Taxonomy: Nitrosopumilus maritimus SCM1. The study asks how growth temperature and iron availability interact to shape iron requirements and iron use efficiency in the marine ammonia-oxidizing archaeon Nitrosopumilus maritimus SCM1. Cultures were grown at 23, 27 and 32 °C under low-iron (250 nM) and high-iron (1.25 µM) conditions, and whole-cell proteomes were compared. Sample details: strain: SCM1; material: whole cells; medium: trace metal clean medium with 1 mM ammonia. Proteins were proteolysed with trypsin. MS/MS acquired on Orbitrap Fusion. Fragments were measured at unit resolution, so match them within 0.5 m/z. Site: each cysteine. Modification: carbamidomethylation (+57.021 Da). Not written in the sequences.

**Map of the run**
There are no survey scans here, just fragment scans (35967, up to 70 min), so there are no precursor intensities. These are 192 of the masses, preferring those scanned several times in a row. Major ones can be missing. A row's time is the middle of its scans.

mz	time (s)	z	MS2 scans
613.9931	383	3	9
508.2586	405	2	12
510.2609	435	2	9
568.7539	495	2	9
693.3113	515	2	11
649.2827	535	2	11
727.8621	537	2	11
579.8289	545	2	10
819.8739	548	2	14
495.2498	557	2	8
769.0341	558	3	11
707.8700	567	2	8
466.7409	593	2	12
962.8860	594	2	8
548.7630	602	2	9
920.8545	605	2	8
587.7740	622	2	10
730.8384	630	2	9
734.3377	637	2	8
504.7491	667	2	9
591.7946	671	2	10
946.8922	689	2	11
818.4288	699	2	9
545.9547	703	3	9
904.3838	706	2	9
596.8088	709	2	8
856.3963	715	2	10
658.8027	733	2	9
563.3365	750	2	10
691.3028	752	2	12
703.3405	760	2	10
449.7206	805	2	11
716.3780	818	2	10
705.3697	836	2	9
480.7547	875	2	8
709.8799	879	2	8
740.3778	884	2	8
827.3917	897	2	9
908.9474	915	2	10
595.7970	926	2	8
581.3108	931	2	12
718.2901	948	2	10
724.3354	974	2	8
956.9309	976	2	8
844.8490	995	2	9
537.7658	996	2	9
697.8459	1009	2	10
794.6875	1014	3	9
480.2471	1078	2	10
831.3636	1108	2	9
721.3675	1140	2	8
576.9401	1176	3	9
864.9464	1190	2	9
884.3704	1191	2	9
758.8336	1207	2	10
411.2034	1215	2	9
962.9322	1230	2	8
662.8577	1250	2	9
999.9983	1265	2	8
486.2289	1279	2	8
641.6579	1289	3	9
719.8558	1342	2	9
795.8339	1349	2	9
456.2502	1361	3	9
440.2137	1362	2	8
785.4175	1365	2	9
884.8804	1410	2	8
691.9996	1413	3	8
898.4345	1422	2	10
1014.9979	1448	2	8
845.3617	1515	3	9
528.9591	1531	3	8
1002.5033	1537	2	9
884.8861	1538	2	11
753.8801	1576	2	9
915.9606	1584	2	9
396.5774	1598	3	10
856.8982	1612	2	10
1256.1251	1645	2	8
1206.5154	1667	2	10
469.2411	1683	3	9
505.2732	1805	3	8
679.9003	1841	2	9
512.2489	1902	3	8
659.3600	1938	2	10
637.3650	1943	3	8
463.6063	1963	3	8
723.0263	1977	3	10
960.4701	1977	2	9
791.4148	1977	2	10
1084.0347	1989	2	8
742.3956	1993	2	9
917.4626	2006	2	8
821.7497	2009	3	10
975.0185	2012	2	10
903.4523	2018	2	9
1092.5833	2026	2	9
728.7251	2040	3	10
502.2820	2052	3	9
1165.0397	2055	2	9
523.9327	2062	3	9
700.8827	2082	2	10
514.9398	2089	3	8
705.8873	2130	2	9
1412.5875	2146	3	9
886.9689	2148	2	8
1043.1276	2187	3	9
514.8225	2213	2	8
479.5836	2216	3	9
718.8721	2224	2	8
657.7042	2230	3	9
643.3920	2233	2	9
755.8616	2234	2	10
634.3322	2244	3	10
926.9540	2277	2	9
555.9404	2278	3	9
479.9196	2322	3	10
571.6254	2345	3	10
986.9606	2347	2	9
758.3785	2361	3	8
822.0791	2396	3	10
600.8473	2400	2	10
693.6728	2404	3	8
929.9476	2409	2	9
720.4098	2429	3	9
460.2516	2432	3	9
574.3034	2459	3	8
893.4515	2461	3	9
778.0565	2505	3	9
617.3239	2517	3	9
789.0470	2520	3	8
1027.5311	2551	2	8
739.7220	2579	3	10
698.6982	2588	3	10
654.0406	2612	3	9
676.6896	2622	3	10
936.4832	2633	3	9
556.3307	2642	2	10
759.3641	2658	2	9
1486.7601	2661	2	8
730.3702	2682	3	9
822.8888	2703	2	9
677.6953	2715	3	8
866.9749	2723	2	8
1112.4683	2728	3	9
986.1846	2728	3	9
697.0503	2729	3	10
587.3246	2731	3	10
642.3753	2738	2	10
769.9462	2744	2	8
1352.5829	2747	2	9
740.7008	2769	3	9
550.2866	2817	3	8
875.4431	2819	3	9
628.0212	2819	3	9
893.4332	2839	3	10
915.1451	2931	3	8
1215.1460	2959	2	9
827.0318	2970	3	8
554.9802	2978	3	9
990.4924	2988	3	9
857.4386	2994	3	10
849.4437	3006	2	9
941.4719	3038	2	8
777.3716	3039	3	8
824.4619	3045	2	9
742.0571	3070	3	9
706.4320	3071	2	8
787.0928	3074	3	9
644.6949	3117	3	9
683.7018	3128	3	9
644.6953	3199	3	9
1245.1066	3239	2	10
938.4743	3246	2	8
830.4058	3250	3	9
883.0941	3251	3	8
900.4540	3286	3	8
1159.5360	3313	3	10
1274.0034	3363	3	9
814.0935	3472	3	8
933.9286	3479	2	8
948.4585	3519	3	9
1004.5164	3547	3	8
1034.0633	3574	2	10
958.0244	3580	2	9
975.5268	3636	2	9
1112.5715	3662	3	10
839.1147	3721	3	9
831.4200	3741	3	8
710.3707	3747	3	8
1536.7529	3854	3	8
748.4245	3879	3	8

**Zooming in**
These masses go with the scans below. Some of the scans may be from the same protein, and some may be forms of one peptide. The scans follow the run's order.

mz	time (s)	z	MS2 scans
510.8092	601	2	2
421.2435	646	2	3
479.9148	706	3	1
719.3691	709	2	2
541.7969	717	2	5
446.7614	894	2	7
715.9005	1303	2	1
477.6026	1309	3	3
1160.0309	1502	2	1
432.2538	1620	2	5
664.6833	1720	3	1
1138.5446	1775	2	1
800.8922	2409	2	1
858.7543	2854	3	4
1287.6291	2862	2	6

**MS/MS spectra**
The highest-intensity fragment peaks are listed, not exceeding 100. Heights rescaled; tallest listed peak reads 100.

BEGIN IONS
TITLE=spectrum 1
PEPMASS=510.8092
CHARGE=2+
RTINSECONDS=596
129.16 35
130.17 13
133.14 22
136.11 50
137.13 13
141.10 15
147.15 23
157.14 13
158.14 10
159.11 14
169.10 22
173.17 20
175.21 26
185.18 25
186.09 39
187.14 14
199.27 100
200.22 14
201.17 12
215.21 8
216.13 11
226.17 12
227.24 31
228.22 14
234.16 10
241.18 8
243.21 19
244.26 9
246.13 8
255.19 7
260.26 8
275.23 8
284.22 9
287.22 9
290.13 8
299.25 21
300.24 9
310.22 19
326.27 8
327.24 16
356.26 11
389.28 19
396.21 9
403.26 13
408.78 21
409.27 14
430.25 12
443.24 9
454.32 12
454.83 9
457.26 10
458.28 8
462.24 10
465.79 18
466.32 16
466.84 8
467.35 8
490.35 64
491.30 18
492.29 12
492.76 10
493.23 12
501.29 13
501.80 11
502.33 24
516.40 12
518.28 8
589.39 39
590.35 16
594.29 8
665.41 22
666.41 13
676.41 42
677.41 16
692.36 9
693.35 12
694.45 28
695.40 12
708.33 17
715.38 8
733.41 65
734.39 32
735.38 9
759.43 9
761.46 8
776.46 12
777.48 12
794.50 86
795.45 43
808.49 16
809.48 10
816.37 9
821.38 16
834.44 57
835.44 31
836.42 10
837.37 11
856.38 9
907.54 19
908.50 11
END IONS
Fragment matches: [(147.15, "y1 +K"), (275.23, "y2 +K"), (389.28, "y3 +N"), (502.33, "y4 +I"), (665.41, "y5 +Y"), (794.50, "y6 +E"), (907.54, "y7 +I"), (227.24, "b2 +LI"), (356.26, "b3 +E"), (129.16, "y1-H2O"), (776.46, "y6-H2O"), (501.29, "b4-H2O"), (199.27, "a2"), (501.80, "precursor-H2O 2+"), (136.11, "imm(Y)"), (666.41, "y5 isotope"), (795.45, "y6 isotope"), (908.50, "y7 isotope")]
Proposed sequence: LIEYINKK
Certainty: 99%
Protein: Argininosuccinate synthase (argG, A9A1K3)

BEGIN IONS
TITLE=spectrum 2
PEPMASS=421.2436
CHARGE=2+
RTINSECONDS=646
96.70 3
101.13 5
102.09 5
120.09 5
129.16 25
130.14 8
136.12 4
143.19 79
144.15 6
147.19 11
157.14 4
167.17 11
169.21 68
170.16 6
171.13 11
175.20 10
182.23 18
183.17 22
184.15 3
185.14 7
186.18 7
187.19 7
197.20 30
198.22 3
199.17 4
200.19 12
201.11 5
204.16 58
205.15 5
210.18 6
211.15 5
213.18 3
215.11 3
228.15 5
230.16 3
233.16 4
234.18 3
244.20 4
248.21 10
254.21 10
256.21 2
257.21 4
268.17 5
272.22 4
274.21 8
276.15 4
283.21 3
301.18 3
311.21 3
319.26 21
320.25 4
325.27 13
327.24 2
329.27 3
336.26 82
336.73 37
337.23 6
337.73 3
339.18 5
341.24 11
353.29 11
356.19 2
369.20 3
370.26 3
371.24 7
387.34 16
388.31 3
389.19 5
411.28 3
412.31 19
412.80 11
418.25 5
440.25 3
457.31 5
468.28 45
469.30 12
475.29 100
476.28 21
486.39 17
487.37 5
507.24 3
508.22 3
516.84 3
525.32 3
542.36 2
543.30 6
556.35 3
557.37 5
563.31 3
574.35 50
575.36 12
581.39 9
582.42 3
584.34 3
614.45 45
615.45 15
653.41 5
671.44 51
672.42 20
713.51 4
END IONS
Fragment matches: [(147.19, "y1 +K"), (204.16, "y2 +G"), (319.26, "y3 +D"), (418.25, "y4 +V"), (475.29, "y5 +G"), (574.35, "y6 +V"), (671.44, "y7 +P"), (336.26, "y7 2+"), (171.13, "b2 +GI"), (268.17, "b3 +P"), (129.16, "y1-H2O"), (301.18, "y3-H2O"), (457.31, "y5-H2O"), (556.35, "y6-H2O"), (557.37, "y6-NH3"), (653.41, "y7-H2O"), (143.19, "a2"), (412.31, "precursor-H2O 2+"), (476.28, "y5 isotope"), (575.36, "y6 isotope"), (672.42, "y7 isotope")]
Proposed sequence: GIPVGVDGK
Certainty: 99%
Protein: Argininosuccinate synthase (argG, A9A1K3)

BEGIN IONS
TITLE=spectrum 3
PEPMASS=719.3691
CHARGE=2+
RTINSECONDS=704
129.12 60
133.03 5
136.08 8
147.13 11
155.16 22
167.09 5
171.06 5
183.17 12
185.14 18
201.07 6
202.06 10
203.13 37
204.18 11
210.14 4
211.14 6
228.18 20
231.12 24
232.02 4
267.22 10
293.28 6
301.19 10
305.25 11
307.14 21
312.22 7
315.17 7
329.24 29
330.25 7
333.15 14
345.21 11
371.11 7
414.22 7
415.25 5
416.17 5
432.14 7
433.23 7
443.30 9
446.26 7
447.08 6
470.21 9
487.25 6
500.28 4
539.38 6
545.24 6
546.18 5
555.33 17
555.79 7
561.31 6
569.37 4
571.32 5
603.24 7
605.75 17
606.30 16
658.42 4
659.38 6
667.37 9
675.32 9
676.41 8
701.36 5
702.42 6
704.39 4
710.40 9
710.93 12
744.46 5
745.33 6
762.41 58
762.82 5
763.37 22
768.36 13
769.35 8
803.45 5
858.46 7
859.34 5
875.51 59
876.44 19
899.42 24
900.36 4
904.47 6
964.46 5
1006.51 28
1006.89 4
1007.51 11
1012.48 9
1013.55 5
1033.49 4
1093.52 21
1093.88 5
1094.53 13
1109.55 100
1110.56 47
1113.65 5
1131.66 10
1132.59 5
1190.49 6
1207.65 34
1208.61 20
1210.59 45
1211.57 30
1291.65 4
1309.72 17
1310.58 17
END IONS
Fragment matches: [(147.13, "y1 +K"), (307.14, "y2 +C"), (667.37, "y5 +CTV"), (768.36, "y6 +T"), (899.42, "y7 +M"), (1012.48, "y8 +I"), (1109.55, "y9 +P"), (555.33, "y9 2+"), (1210.59, "y10 +T"), (605.75, "y10 2+"), (1309.72, "y11 +V"), (228.18, "b2 +KV"), (329.24, "b3 +T"), (539.38, "b5 +PI"), (1131.66, "b10"), (129.12, "y1-H2O"), (210.14, "b2-H2O"), (211.14, "b2-NH3"), (312.22, "b3-NH3"), (1113.65, "b10-H2O"), (301.19, "a3"), (710.40, "precursor-H2O 2+"), (769.35, "y6 isotope"), (900.36, "y7 isotope"), (1013.55, "y8 isotope"), (1110.56, "y9 isotope"), (1132.59, "b10 isotope"), (1211.57, "y10 isotope"), (1310.58, "y11 isotope")]
Proposed sequence: KVTPIMTCTVCK
Certainty: 99%
Protein: Large ribosomal subunit protein eL42 (rpl44e, A9A5Z7)

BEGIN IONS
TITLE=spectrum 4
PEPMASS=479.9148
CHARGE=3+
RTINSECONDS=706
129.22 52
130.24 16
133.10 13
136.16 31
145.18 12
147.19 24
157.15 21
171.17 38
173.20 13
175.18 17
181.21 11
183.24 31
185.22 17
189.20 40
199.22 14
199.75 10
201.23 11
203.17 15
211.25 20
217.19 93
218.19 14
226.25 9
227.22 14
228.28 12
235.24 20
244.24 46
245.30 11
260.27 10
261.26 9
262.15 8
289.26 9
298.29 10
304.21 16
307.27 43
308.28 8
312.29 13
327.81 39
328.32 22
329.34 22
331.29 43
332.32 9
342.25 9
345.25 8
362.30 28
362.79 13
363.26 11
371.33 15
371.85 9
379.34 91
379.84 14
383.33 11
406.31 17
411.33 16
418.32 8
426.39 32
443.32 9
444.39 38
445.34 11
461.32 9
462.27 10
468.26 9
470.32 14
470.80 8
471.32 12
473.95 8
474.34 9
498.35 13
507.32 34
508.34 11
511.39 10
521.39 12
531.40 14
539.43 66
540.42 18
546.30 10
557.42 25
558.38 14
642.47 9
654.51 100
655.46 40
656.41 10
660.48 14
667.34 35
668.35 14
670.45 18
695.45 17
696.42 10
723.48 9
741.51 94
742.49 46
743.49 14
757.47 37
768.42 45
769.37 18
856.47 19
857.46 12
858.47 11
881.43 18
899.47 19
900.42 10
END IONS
Same neutral mass as scan 3, in a different charge state and at about the same time. The peaks in common include scan 3's b5, y1, y2, y5, y6 and y7.
Fragment matches: [(147.19, "y1 +K"), (307.27, "y2 +C"), (406.31, "y3 +V"), (507.32, "y4 +T"), (667.34, "y5 +C"), (768.42, "y6 +T"), (899.47, "y7 +M"), (426.39, "b4"), (539.43, "b5 +I"), (670.45, "b6 +M"), (129.22, "y1-H2O"), (211.25, "b2-NH3"), (312.29, "b3-NH3"), (521.39, "b5-H2O"), (508.34, "y4 isotope"), (540.42, "b5 isotope"), (668.35, "y5 isotope"), (769.37, "y6 isotope"), (900.42, "y7 isotope")]
Proposed sequence: KVTPIMTCTVCK
Certainty: 99%
Protein: Large ribosomal subunit protein eL42 (rpl44e, A9A5Z7)

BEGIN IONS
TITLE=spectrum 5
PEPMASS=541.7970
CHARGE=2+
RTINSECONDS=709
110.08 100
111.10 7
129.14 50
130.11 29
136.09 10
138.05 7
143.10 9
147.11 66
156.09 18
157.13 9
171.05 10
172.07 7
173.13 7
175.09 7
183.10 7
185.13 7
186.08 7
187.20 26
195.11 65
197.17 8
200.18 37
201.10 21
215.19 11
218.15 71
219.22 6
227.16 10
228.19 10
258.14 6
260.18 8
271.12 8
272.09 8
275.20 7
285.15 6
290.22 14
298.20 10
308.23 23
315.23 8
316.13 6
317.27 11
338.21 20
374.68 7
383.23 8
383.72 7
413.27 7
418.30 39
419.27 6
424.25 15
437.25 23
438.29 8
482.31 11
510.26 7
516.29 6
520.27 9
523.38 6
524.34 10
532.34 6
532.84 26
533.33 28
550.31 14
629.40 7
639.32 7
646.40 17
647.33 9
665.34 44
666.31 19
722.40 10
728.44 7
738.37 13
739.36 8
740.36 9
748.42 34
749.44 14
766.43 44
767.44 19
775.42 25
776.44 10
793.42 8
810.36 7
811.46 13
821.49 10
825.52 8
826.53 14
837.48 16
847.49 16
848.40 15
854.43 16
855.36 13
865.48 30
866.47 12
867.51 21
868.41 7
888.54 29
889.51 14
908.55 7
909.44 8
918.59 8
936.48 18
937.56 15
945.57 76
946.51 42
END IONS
Fragment matches: [(147.11, "y1 +K"), (218.15, "y2 +A"), (317.27, "y3 +V"), (418.30, "y4 +T"), (533.33, "y5 +D"), (646.40, "y6 +I"), (775.42, "y7 +E"), (888.54, "y8 +I"), (945.57, "y9 +G"), (195.11, "b2 +HG"), (308.23, "b3 +I"), (437.25, "b4 +E"), (550.31, "b5 +I"), (665.34, "b6 +D"), (766.43, "b7 +T"), (865.48, "b8 +V"), (936.48, "b9 +A"), (129.14, "y1-H2O"), (200.18, "y2-H2O"), (516.29, "y5-NH3"), (629.40, "y6-NH3"), (290.22, "b3-H2O"), (532.34, "b5-H2O"), (748.42, "b7-H2O"), (847.49, "b8-H2O"), (918.59, "b9-H2O"), (837.48, "a8"), (908.55, "a9"), (532.84, "precursor-H2O 2+"), (438.29, "b4 isotope"), (666.31, "b6 isotope"), (749.44, "b7-H2O isotope"), (767.44, "b7 isotope"), (776.44, "y7 isotope"), (866.47, "b8 isotope"), (889.51, "y8 isotope"), (946.51, "y9 isotope")]
Proposed sequence: HGIEIDTVAK
Certainty: 99%
Protein: Argininosuccinate synthase (argG, A9A1K3)

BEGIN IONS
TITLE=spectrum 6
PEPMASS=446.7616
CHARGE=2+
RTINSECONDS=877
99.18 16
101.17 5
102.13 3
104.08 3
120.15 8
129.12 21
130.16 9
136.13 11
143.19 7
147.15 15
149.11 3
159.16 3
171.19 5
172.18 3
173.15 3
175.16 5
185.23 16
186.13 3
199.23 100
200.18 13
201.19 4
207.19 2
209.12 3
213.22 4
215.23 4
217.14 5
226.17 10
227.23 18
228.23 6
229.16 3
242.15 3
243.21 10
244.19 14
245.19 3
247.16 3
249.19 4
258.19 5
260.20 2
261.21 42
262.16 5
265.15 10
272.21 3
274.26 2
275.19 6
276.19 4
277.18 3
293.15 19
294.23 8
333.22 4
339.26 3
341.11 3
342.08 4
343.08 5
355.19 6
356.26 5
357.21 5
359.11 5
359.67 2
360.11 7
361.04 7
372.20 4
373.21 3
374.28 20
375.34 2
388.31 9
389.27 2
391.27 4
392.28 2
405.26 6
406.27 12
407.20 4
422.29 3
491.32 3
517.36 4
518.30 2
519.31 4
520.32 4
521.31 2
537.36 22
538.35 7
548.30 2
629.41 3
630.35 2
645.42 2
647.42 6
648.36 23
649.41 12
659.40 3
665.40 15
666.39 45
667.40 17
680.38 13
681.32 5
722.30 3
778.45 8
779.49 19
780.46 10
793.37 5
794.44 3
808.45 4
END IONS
Compared with scan 1, the neutral mass is about 128.10 Da lighter. Shared peaks include that scan's b2 and y1. Moved by the same mass: scan 1's y3 to 261.21 (y2 here), y4 to 374.28 (y3 here), y5 to 537.36 (y4 here), y6 to 666.39 (y5 here), y7 to 779.49 (y6 here).
Fragment matches: [(147.15, "y1 +K"), (261.21, "y2 +N"), (374.28, "y3 +I"), (537.36, "y4 +Y"), (666.39, "y5 +E"), (779.49, "y6 +I"), (227.23, "b2 +LI"), (129.12, "y1-H2O"), (243.21, "y2-H2O"), (244.19, "y2-NH3"), (520.32, "y4-NH3"), (648.36, "y5-H2O"), (209.12, "b2-H2O"), (199.23, "a2"), (136.13, "imm(Y)"), (375.34, "y3 isotope"), (538.35, "y4 isotope"), (667.40, "y5 isotope"), (780.46, "y6 isotope")]
Proposed sequence: LIEYINK
Certainty: 99%
Protein: Argininosuccinate synthase (argG, A9A1K3)

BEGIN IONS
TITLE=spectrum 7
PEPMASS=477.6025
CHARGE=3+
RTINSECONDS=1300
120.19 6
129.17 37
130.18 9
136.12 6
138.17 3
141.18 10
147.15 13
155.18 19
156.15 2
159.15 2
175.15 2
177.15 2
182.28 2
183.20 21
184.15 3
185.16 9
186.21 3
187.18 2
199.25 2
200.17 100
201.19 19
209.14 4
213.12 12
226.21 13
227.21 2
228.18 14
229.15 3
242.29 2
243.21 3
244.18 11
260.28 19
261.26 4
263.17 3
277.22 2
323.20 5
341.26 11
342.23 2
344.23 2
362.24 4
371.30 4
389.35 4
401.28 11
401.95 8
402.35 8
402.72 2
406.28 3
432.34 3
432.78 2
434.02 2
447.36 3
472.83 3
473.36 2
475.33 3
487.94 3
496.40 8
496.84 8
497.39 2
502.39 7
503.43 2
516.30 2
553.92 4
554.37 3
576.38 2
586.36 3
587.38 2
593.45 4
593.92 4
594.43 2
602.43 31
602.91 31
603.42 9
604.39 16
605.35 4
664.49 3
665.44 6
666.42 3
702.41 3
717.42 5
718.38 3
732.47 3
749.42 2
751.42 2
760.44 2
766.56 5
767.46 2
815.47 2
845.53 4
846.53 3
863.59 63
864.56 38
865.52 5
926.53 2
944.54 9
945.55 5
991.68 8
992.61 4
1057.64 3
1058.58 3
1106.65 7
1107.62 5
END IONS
Fragment matches: [(147.15, "y1 +K"), (260.28, "y2 +I"), (389.35, "y3 +E"), (502.39, "y4 +L"), (863.59, "y7 +PTY"), (432.34, "y7 2+"), (991.68, "y8 +K"), (496.40, "y8 2+"), (1106.65, "y9 +D"), (553.92, "y9 2+"), (602.43, "y10 2+ +P"), (228.18, "b2 +NL"), (586.36, "b10 2+"), (129.17, "y1-H2O"), (242.29, "y2-H2O"), (371.30, "y3-H2O"), (200.17, "a2"), (136.12, "imm(Y)"), (503.43, "y4 isotope"), (864.56, "y7 isotope"), (992.61, "y8 isotope"), (1107.62, "y9 isotope")]
Proposed sequence: NLPDKPTYLEIK
Certainty: 99%
Protein: Argininosuccinate synthase (argG, A9A1K3)

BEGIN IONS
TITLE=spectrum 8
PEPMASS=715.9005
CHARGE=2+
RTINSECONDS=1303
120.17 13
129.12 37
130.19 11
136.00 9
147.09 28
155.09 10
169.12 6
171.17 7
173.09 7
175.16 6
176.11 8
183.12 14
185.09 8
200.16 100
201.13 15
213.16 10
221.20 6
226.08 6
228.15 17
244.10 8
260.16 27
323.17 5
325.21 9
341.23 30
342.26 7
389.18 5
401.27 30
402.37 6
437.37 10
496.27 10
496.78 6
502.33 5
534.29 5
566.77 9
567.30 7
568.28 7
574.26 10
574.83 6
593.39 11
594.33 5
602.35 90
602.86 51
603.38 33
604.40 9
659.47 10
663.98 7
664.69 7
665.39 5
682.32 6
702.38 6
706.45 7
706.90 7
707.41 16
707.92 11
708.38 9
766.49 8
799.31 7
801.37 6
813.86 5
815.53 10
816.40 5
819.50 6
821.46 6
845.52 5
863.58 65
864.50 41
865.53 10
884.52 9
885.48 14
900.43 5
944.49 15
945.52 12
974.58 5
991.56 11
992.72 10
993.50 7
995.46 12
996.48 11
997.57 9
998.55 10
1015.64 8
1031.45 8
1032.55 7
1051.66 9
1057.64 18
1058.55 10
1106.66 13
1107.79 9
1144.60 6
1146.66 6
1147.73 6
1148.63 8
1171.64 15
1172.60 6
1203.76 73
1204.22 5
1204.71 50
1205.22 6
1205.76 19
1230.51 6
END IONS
The same neutral mass as scan 7, at another charge and at about the same time. Recurring here: scan 7's y2, y3, y4, y7, y8, y8 2+, y9 and y10 2+.
Fragment matches: [(147.09, "y1 +K"), (260.16, "y2 +I"), (389.18, "y3 +E"), (502.33, "y4 +L"), (863.58, "y7 +PTY"), (991.56, "y8 +K"), (496.27, "y8 2+"), (1106.66, "y9 +D"), (1203.76, "y10 +P"), (602.35, "y10 2+"), (228.15, "b2 +NL"), (325.21, "b3 +P"), (1171.64, "b10"), (129.12, "y1-H2O"), (845.52, "y7-H2O"), (974.58, "y8-NH3"), (200.16, "a2"), (766.49, "y6 or b7"), (706.90, "precursor-H2O 2+"), (136.00, "imm(Y)"), (864.50, "y7 isotope"), (1107.79, "y9 isotope"), (1172.60, "b10 isotope")]
Proposed sequence: NLPDKPTYLEIK
Certainty: 99%
Protein: Argininosuccinate synthase (argG, A9A1K3)

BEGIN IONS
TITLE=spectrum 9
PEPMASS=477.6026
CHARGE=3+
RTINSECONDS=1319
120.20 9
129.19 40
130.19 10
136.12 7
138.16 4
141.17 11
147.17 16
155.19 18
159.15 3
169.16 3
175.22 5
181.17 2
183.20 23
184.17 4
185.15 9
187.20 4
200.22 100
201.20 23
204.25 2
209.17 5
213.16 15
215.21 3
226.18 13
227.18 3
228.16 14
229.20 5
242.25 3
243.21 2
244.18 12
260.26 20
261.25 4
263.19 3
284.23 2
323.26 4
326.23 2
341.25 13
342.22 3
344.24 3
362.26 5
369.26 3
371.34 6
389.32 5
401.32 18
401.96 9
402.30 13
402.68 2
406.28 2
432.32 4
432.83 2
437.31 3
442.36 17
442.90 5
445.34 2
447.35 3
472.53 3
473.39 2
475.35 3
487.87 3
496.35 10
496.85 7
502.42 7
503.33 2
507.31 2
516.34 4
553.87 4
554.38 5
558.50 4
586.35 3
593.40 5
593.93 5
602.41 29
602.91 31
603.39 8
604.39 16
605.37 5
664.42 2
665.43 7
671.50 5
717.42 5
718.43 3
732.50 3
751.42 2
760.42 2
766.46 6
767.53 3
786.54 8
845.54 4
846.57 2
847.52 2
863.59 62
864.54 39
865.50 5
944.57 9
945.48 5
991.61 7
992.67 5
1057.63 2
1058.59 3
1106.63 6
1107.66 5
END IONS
The same precursor as scan 7 and at about the same time. Recurring here: scan 7's y4, y7, y7 2+, y8, y8 2+, y9, y9 2+ and y10 2+.
Fragment matches: [(147.17, "y1 +K"), (260.26, "y2 +I"), (389.32, "y3 +E"), (502.42, "y4 +L"), (863.59, "y7 +PTY"), (432.32, "y7 2+"), (991.61, "y8 +K"), (496.35, "y8 2+"), (1106.63, "y9 +D"), (553.87, "y9 2+"), (602.41, "y10 2+ +P"), (401.96, "y10 3+"), (228.16, "b2 +NL"), (129.19, "y1-H2O"), (200.22, "a2"), (136.12, "imm(Y)"), (503.33, "y4 isotope"), (864.54, "y7 isotope"), (992.67, "y8 isotope"), (1107.66, "y9 isotope")]
Proposed sequence: NLPDKPTYLEIK
Certainty: 99%
Protein: Argininosuccinate synthase (argG, A9A1K3)

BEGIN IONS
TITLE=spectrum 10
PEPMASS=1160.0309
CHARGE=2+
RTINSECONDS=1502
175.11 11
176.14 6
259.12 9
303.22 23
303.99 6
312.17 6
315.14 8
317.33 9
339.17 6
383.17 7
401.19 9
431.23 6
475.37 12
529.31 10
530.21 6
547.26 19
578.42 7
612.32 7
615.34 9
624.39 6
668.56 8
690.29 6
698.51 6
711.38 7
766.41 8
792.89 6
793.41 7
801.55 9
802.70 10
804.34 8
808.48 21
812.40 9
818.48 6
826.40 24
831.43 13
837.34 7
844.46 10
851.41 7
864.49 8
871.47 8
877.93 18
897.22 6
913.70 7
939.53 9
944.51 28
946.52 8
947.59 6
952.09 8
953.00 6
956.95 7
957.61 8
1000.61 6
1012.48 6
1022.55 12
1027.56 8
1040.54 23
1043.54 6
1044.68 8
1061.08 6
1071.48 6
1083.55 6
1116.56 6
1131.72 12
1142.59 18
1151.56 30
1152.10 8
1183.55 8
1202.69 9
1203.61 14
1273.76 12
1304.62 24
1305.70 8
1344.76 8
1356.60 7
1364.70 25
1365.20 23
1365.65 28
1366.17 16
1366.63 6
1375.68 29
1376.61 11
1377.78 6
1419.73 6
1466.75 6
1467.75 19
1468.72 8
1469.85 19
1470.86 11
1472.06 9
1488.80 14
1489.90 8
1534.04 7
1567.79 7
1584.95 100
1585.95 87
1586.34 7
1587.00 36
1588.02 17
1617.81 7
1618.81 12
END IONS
Fragment matches: [(175.11, "y1 +R"), (303.22, "y2 +Q"), (1040.54, "y9"), (1203.61, "y10 +Y"), (1304.62, "y11 +T"), (1375.68, "y12 +A"), (1488.80, "y13 +I"), (1617.81, "y14 +E"), (315.14, "b3 +NSL"), (831.43, "b7"), (944.51, "b8 +I"), (1116.56, "b10 +AT"), (401.19, "y3-NH3"), (864.49, "y7-H2O"), (1022.55, "y9-H2O"), (547.26, "b5-H2O"), (1419.73, "b13-H2O"), (877.93, "y15 2+ or b16 2+"), (1305.70, "y11 isotope"), (1376.61, "y12 isotope"), (1489.90, "y13 isotope")]
Proposed sequence: NSLYSHEIATYGTESTFDQR
Certainty: 99%
Protein: Argininosuccinate synthase (argG, A9A1K3)

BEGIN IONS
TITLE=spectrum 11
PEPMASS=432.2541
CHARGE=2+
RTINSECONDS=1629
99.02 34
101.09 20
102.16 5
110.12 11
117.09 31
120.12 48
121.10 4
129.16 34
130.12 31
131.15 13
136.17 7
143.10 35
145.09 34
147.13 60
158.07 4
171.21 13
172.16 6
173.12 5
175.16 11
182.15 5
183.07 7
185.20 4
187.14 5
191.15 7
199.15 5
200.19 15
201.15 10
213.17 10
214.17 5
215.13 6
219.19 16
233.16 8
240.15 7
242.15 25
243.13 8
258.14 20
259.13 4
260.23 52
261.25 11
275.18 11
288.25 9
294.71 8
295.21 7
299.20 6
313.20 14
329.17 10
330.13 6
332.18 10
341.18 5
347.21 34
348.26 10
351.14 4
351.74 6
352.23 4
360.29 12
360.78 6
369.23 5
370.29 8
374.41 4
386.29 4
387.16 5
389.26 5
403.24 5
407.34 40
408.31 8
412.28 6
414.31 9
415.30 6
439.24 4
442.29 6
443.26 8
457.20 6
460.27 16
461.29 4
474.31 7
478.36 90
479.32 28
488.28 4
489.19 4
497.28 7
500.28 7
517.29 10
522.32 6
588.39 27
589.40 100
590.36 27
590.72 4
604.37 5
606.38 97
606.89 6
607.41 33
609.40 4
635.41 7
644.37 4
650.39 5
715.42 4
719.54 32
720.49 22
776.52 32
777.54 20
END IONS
Fragment matches: [(147.13, "y1 +K"), (260.23, "y2 +L"), (407.34, "y3 +F"), (478.36, "y4 +A"), (606.38, "y5 +Q"), (719.54, "y6 +L"), (360.29, "y6 2+"), (776.52, "y7 +G"), (145.09, "b2 +SG"), (258.14, "b3 +L"), (386.29, "b4 +Q"), (457.20, "b5 +A"), (604.37, "b6 +F"), (129.16, "y1-H2O"), (242.15, "y2-H2O"), (588.39, "y5-H2O"), (240.15, "b3-H2O"), (369.23, "b4-NH3"), (439.24, "b5-H2O"), (117.09, "a2"), (120.12, "imm(F)"), (408.31, "y3 isotope"), (479.32, "y4 isotope"), (777.54, "y7 isotope")]
Proposed sequence: SGLQAFLK
Certainty: 99%
Protein: Uncharacterized protein (Nmar_1723, A9A2U2)

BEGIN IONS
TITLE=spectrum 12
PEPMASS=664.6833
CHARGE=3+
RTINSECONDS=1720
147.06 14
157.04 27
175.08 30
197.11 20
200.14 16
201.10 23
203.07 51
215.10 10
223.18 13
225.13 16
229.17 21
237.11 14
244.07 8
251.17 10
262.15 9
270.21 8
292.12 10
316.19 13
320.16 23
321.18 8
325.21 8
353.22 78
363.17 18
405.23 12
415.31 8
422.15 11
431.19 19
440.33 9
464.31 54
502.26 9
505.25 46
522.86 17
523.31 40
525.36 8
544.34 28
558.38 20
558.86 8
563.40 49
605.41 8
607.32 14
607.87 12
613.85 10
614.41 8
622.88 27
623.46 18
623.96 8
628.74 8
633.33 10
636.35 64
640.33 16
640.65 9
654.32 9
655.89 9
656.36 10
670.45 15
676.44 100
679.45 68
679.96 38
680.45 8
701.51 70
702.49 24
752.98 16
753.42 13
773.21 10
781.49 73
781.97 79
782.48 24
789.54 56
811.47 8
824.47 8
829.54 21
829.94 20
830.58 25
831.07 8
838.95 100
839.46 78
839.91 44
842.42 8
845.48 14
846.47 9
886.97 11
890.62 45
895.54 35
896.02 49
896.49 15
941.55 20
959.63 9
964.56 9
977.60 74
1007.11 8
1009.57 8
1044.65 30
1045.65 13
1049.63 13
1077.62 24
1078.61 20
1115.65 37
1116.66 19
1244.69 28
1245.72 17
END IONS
Fragment matches: [(147.06, "y1 +K"), (505.25, "y5"), (701.51, "y7 +PV"), (829.54, "y8 +K"), (1044.65, "y10 +SQ"), (522.86, "y10 2+"), (1115.65, "y11 +A"), (558.38, "y11 2+"), (1244.69, "y12 +E"), (622.88, "y12 2+"), (679.45, "y13 2+ +I"), (752.98, "y14 2+ +F"), (781.49, "y15 2+ +G"), (838.95, "y16 2+ +D"), (895.54, "y17 2+ +L"), (203.07, "b2 +SD"), (316.19, "b3 +L"), (431.19, "b4 +D"), (229.17, "y2-NH3"), (811.47, "y8-H2O"), (175.08, "a2"), (607.32, "a6"), (702.49, "y7 isotope"), (1045.65, "y10 isotope"), (1116.66, "y11 isotope"), (1245.72, "y12 isotope")]
Proposed sequence: SDLDGFIEASQKPVTGTVK
Certainty: 99%
Protein: Argininosuccinate synthase (argG, A9A1K3)

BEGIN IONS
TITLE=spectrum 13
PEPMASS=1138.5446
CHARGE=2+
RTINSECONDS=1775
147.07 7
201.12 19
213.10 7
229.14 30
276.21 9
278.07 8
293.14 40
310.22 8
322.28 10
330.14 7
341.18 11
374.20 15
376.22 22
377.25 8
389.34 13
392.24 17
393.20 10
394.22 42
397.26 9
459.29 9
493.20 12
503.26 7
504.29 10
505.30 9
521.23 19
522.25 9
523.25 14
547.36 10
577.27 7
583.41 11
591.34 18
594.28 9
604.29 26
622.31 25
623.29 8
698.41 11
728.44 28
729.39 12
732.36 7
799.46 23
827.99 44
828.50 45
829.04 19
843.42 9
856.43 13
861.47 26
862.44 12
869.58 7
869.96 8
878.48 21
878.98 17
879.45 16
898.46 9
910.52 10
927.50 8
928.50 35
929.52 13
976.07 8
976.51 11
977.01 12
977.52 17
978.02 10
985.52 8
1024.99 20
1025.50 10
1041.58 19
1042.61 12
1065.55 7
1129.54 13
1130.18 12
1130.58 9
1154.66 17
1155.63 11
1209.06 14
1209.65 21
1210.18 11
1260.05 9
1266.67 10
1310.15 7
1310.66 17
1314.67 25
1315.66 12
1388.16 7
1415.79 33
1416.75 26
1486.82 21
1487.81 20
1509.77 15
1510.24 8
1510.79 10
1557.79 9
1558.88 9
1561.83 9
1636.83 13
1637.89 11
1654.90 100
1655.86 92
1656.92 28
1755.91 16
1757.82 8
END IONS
Fragment matches: [(147.07, "y1 +K"), (276.21, "y2 +E"), (389.34, "y3 +L"), (504.29, "y4 +D"), (591.34, "y5 +S"), (728.44, "y6 +H"), (799.46, "y7 +A"), (928.50, "y8 +E"), (1041.58, "y9 +I"), (1154.66, "y10 +L"), (1314.67, "y11 +C"), (1415.79, "y12 +T"), (1486.82, "y13 +A"), (1557.79, "y14 +A"), (1654.90, "y15 +P"), (827.99, "y15 2+"), (1755.91, "y16 +T"), (878.48, "y16 2+"), (229.14, "b2 +EV"), (392.24, "b3 +Y"), (521.23, "b4 +E"), (622.31, "b5 +T"), (861.47, "b8 +PAA"), (910.52, "y8-H2O"), (1636.83, "y15-H2O"), (869.58, "y16-H2O 2+"), (374.20, "b3-H2O"), (503.26, "b4-H2O"), (604.29, "b5-H2O"), (843.42, "b8-H2O"), (201.12, "a2"), (493.20, "a4"), (594.28, "a5"), (1129.54, "precursor-H2O 2+"), (623.29, "b5 isotope"), (729.39, "y6 isotope"), (862.44, "b8 isotope"), (929.52, "y8 isotope"), (1042.61, "y9 isotope"), (1155.63, "y10 isotope"), (1315.66, "y11 isotope"), (1416.75, "y12 isotope"), (1487.81, "y13 isotope"), (1558.88, "y14 isotope"), (1655.86, "y15 isotope")]
Proposed sequence: EVYETPAATCLIEAHSDLEK
Certainty: 99%
Protein: Argininosuccinate synthase (argG, A9A1K3)

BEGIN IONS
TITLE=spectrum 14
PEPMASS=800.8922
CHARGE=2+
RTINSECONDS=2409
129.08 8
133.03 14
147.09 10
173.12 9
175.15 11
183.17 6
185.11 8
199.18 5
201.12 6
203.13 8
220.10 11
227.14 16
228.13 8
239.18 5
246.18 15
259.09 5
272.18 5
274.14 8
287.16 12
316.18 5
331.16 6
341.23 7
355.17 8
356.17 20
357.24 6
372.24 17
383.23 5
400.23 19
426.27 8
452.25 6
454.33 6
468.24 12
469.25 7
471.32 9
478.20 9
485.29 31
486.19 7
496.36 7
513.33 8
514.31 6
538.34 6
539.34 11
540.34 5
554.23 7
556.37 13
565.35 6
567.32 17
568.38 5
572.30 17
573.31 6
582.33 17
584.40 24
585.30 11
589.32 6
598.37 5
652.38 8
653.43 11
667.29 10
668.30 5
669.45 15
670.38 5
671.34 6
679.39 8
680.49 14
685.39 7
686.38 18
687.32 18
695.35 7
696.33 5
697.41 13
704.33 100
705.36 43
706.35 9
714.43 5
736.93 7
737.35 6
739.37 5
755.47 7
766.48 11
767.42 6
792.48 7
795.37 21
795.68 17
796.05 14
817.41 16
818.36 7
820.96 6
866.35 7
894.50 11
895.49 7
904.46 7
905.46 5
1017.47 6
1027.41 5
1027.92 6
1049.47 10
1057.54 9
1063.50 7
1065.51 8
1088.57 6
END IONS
Fragment matches: [(133.03, "y1 +N"), (220.10, "y2 +S"), (478.20, "y4 +EE"), (704.33, "y6 +PE"), (817.41, "y7 +L"), (904.46, "y8 +S"), (1017.47, "y9 +I"), (1088.57, "y10 +A"), (173.12, "b2 +GD"), (287.16, "b3 +N"), (400.23, "b4 +I"), (513.33, "b5 +L"), (584.40, "b6 +A"), (697.41, "b7 +I"), (203.13, "y2-NH3"), (331.16, "y3-H2O"), (589.32, "y5-H2O"), (687.32, "y6-NH3"), (383.23, "b4-NH3"), (496.36, "b5-NH3"), (567.32, "b6-NH3"), (679.39, "b7-H2O"), (680.49, "b7-NH3"), (766.48, "b8-H2O"), (259.09, "a3"), (372.24, "a4"), (485.29, "a5"), (556.37, "a6"), (669.45, "a7"), (568.38, "b6-NH3 isotope"), (585.30, "b6 isotope"), (705.36, "y6 isotope"), (818.36, "y7 isotope")]
Proposed sequence: GDNILAISLPEEESN
Certainty: 99%
Protein: Like-Sm ribonucleoprotein core (Nmar_0349, A9A461)

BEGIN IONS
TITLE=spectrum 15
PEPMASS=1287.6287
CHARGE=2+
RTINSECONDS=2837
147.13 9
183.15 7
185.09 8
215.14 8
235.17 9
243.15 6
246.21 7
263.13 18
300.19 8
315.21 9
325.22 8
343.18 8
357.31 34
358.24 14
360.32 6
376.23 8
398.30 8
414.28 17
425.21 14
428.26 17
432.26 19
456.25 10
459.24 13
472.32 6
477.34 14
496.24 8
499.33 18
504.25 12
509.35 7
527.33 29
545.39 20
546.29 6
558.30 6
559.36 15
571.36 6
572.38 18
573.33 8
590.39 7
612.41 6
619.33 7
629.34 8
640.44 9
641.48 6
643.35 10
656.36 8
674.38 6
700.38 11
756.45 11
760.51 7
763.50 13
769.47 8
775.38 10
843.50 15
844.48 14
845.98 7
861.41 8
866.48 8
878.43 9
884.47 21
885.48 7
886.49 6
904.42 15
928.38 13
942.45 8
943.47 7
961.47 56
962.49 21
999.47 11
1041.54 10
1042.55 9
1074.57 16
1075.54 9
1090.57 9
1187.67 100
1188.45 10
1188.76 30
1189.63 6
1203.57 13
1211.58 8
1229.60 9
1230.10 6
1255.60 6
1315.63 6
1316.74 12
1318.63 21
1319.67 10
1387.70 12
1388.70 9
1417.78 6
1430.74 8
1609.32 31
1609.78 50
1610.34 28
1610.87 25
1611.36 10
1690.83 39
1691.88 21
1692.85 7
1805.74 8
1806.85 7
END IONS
Fragment matches: [(147.13, "y1 +K"), (246.21, "y2 +V"), (432.26, "y3 +W"), (545.39, "y4 +I"), (763.50, "y6 +AF"), (878.43, "y7 +D"), (1090.57, "y9 +PD"), (1187.67, "y10 +P"), (1316.74, "y11 +E"), (1430.74, "y12 +N"), (1690.83, "y14 +PY"), (845.98, "y14 2+"), (1805.74, "y15 +D"), (185.09, "b2 +AI"), (428.26, "b5 +EGG"), (527.33, "b6 +V"), (640.44, "b7 +L"), (769.47, "b8 +E"), (884.47, "b9 +D"), (1387.70, "b13"), (414.28, "y3-H2O"), (674.38, "y5-H2O"), (861.41, "y7-NH3"), (509.35, "b6-H2O"), (866.48, "b9-H2O"), (343.18, "a4"), (499.33, "a6"), (612.41, "a7"), (546.29, "y4 isotope"), (885.48, "b9 isotope"), (1388.70, "b13 isotope"), (1691.88, "y14 isotope"), (1806.85, "y15 isotope")]
Proposed sequence: AIEGGVLEDPYNEPPDDAFIWVK
Certainty: 99%
Protein: Argininosuccinate synthase (argG, A9A1K3)

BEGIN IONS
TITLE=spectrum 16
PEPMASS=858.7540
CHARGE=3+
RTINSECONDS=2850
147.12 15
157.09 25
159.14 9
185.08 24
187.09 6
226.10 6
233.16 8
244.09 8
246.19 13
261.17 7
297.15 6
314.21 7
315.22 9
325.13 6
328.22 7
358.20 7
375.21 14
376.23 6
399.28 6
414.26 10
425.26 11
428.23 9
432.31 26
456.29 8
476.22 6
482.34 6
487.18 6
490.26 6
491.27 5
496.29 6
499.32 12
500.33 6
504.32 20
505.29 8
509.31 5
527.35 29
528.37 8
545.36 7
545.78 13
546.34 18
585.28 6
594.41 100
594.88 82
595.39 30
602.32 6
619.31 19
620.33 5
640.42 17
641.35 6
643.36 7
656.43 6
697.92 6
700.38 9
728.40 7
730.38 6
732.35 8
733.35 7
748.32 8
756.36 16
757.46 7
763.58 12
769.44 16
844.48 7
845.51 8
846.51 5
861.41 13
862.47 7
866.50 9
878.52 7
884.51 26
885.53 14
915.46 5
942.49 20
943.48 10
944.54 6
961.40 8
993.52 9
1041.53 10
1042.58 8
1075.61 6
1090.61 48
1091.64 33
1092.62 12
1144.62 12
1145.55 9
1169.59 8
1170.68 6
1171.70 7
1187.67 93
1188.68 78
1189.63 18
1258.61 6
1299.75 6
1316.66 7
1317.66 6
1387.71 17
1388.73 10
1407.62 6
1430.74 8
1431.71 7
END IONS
Same neutral mass as scan 15, in a different charge state and at about the same time. The peaks in common include scan 15's y3, y4, y6, y7, y9, y10, y11 and y12.
Fragment matches: [(147.12, "y1 +K"), (246.19, "y2 +V"), (432.31, "y3 +W"), (545.36, "y4 +I"), (763.58, "y6 +AF"), (878.52, "y7 +D"), (993.52, "y8 +D"), (1090.61, "y9 +P"), (545.78, "y9 2+"), (1187.67, "y10 +P"), (594.41, "y10 2+"), (1316.66, "y11 +E"), (1430.74, "y12 +N"), (185.08, "b2 +AI"), (314.21, "b3 +E"), (428.23, "b5 +GG"), (527.35, "b6 +V"), (640.42, "b7 +L"), (769.44, "b8 +E"), (884.51, "b9 +D"), (1144.62, "b11 +PY"), (1258.61, "b12 +N"), (1387.71, "b13 +E"), (414.26, "y3-H2O"), (861.41, "y7-NH3"), (1169.59, "y10-H2O"), (509.31, "b6-H2O"), (866.50, "b9-H2O"), (157.09, "a2"), (499.32, "a6"), (159.14, "imm(W)"), (641.35, "b7 isotope"), (862.47, "y7-NH3 isotope"), (885.53, "b9 isotope"), (1091.64, "y9 isotope"), (1145.55, "b11 isotope"), (1188.68, "y10 isotope"), (1317.66, "y11 isotope"), (1388.73, "b13 isotope"), (1431.71, "y12 isotope")]
Proposed sequence: AIEGGVLEDPYNEPPDDAFIWVK
Certainty: 99%
Protein: Argininosuccinate synthase (argG, A9A1K3)

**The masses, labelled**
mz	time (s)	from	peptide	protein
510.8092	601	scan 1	LIEYINKK	argG
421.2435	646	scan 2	GIPVGVDGK	argG
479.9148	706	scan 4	KVTPIMTCTVCK	rpl44e
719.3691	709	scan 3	KVTPIMTCTVCK	rpl44e
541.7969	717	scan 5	HGIEIDTVAK	argG
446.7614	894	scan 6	LIEYINK	argG
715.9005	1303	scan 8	NLPDKPTYLEIK	argG
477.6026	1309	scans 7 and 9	NLPDKPTYLEIK	argG
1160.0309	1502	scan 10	NSLYSHEIATYGTESTFDQR	argG
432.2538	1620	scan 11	SGLQAFLK	Uncharacterized protein (A9A2U2)
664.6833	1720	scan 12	SDLDGFIEASQKPVTGTVK	argG
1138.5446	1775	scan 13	EVYETPAATCLIEAHSDLEK	argG
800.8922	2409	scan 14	GDNILAISLPEEESN	Like-Sm ribonucleoprotein core (A9A461)
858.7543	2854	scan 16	AIEGGVLEDPYNEPPDDAFIWVK	argG
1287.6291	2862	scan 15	AIEGGVLEDPYNEPPDDAFIWVK	argG

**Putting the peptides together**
- Scans 1, 2, 5, 6, 7, 8, 9, 10, 12, 13, 15 and 16: 9 peptides of Argininosuccinate synthase (argG, A9A1K3). These scans cover residues 160-169, 181-203, 206-217, 221-229, 236-243, 266-285, 318-336 and 353-372 of its 399 residues.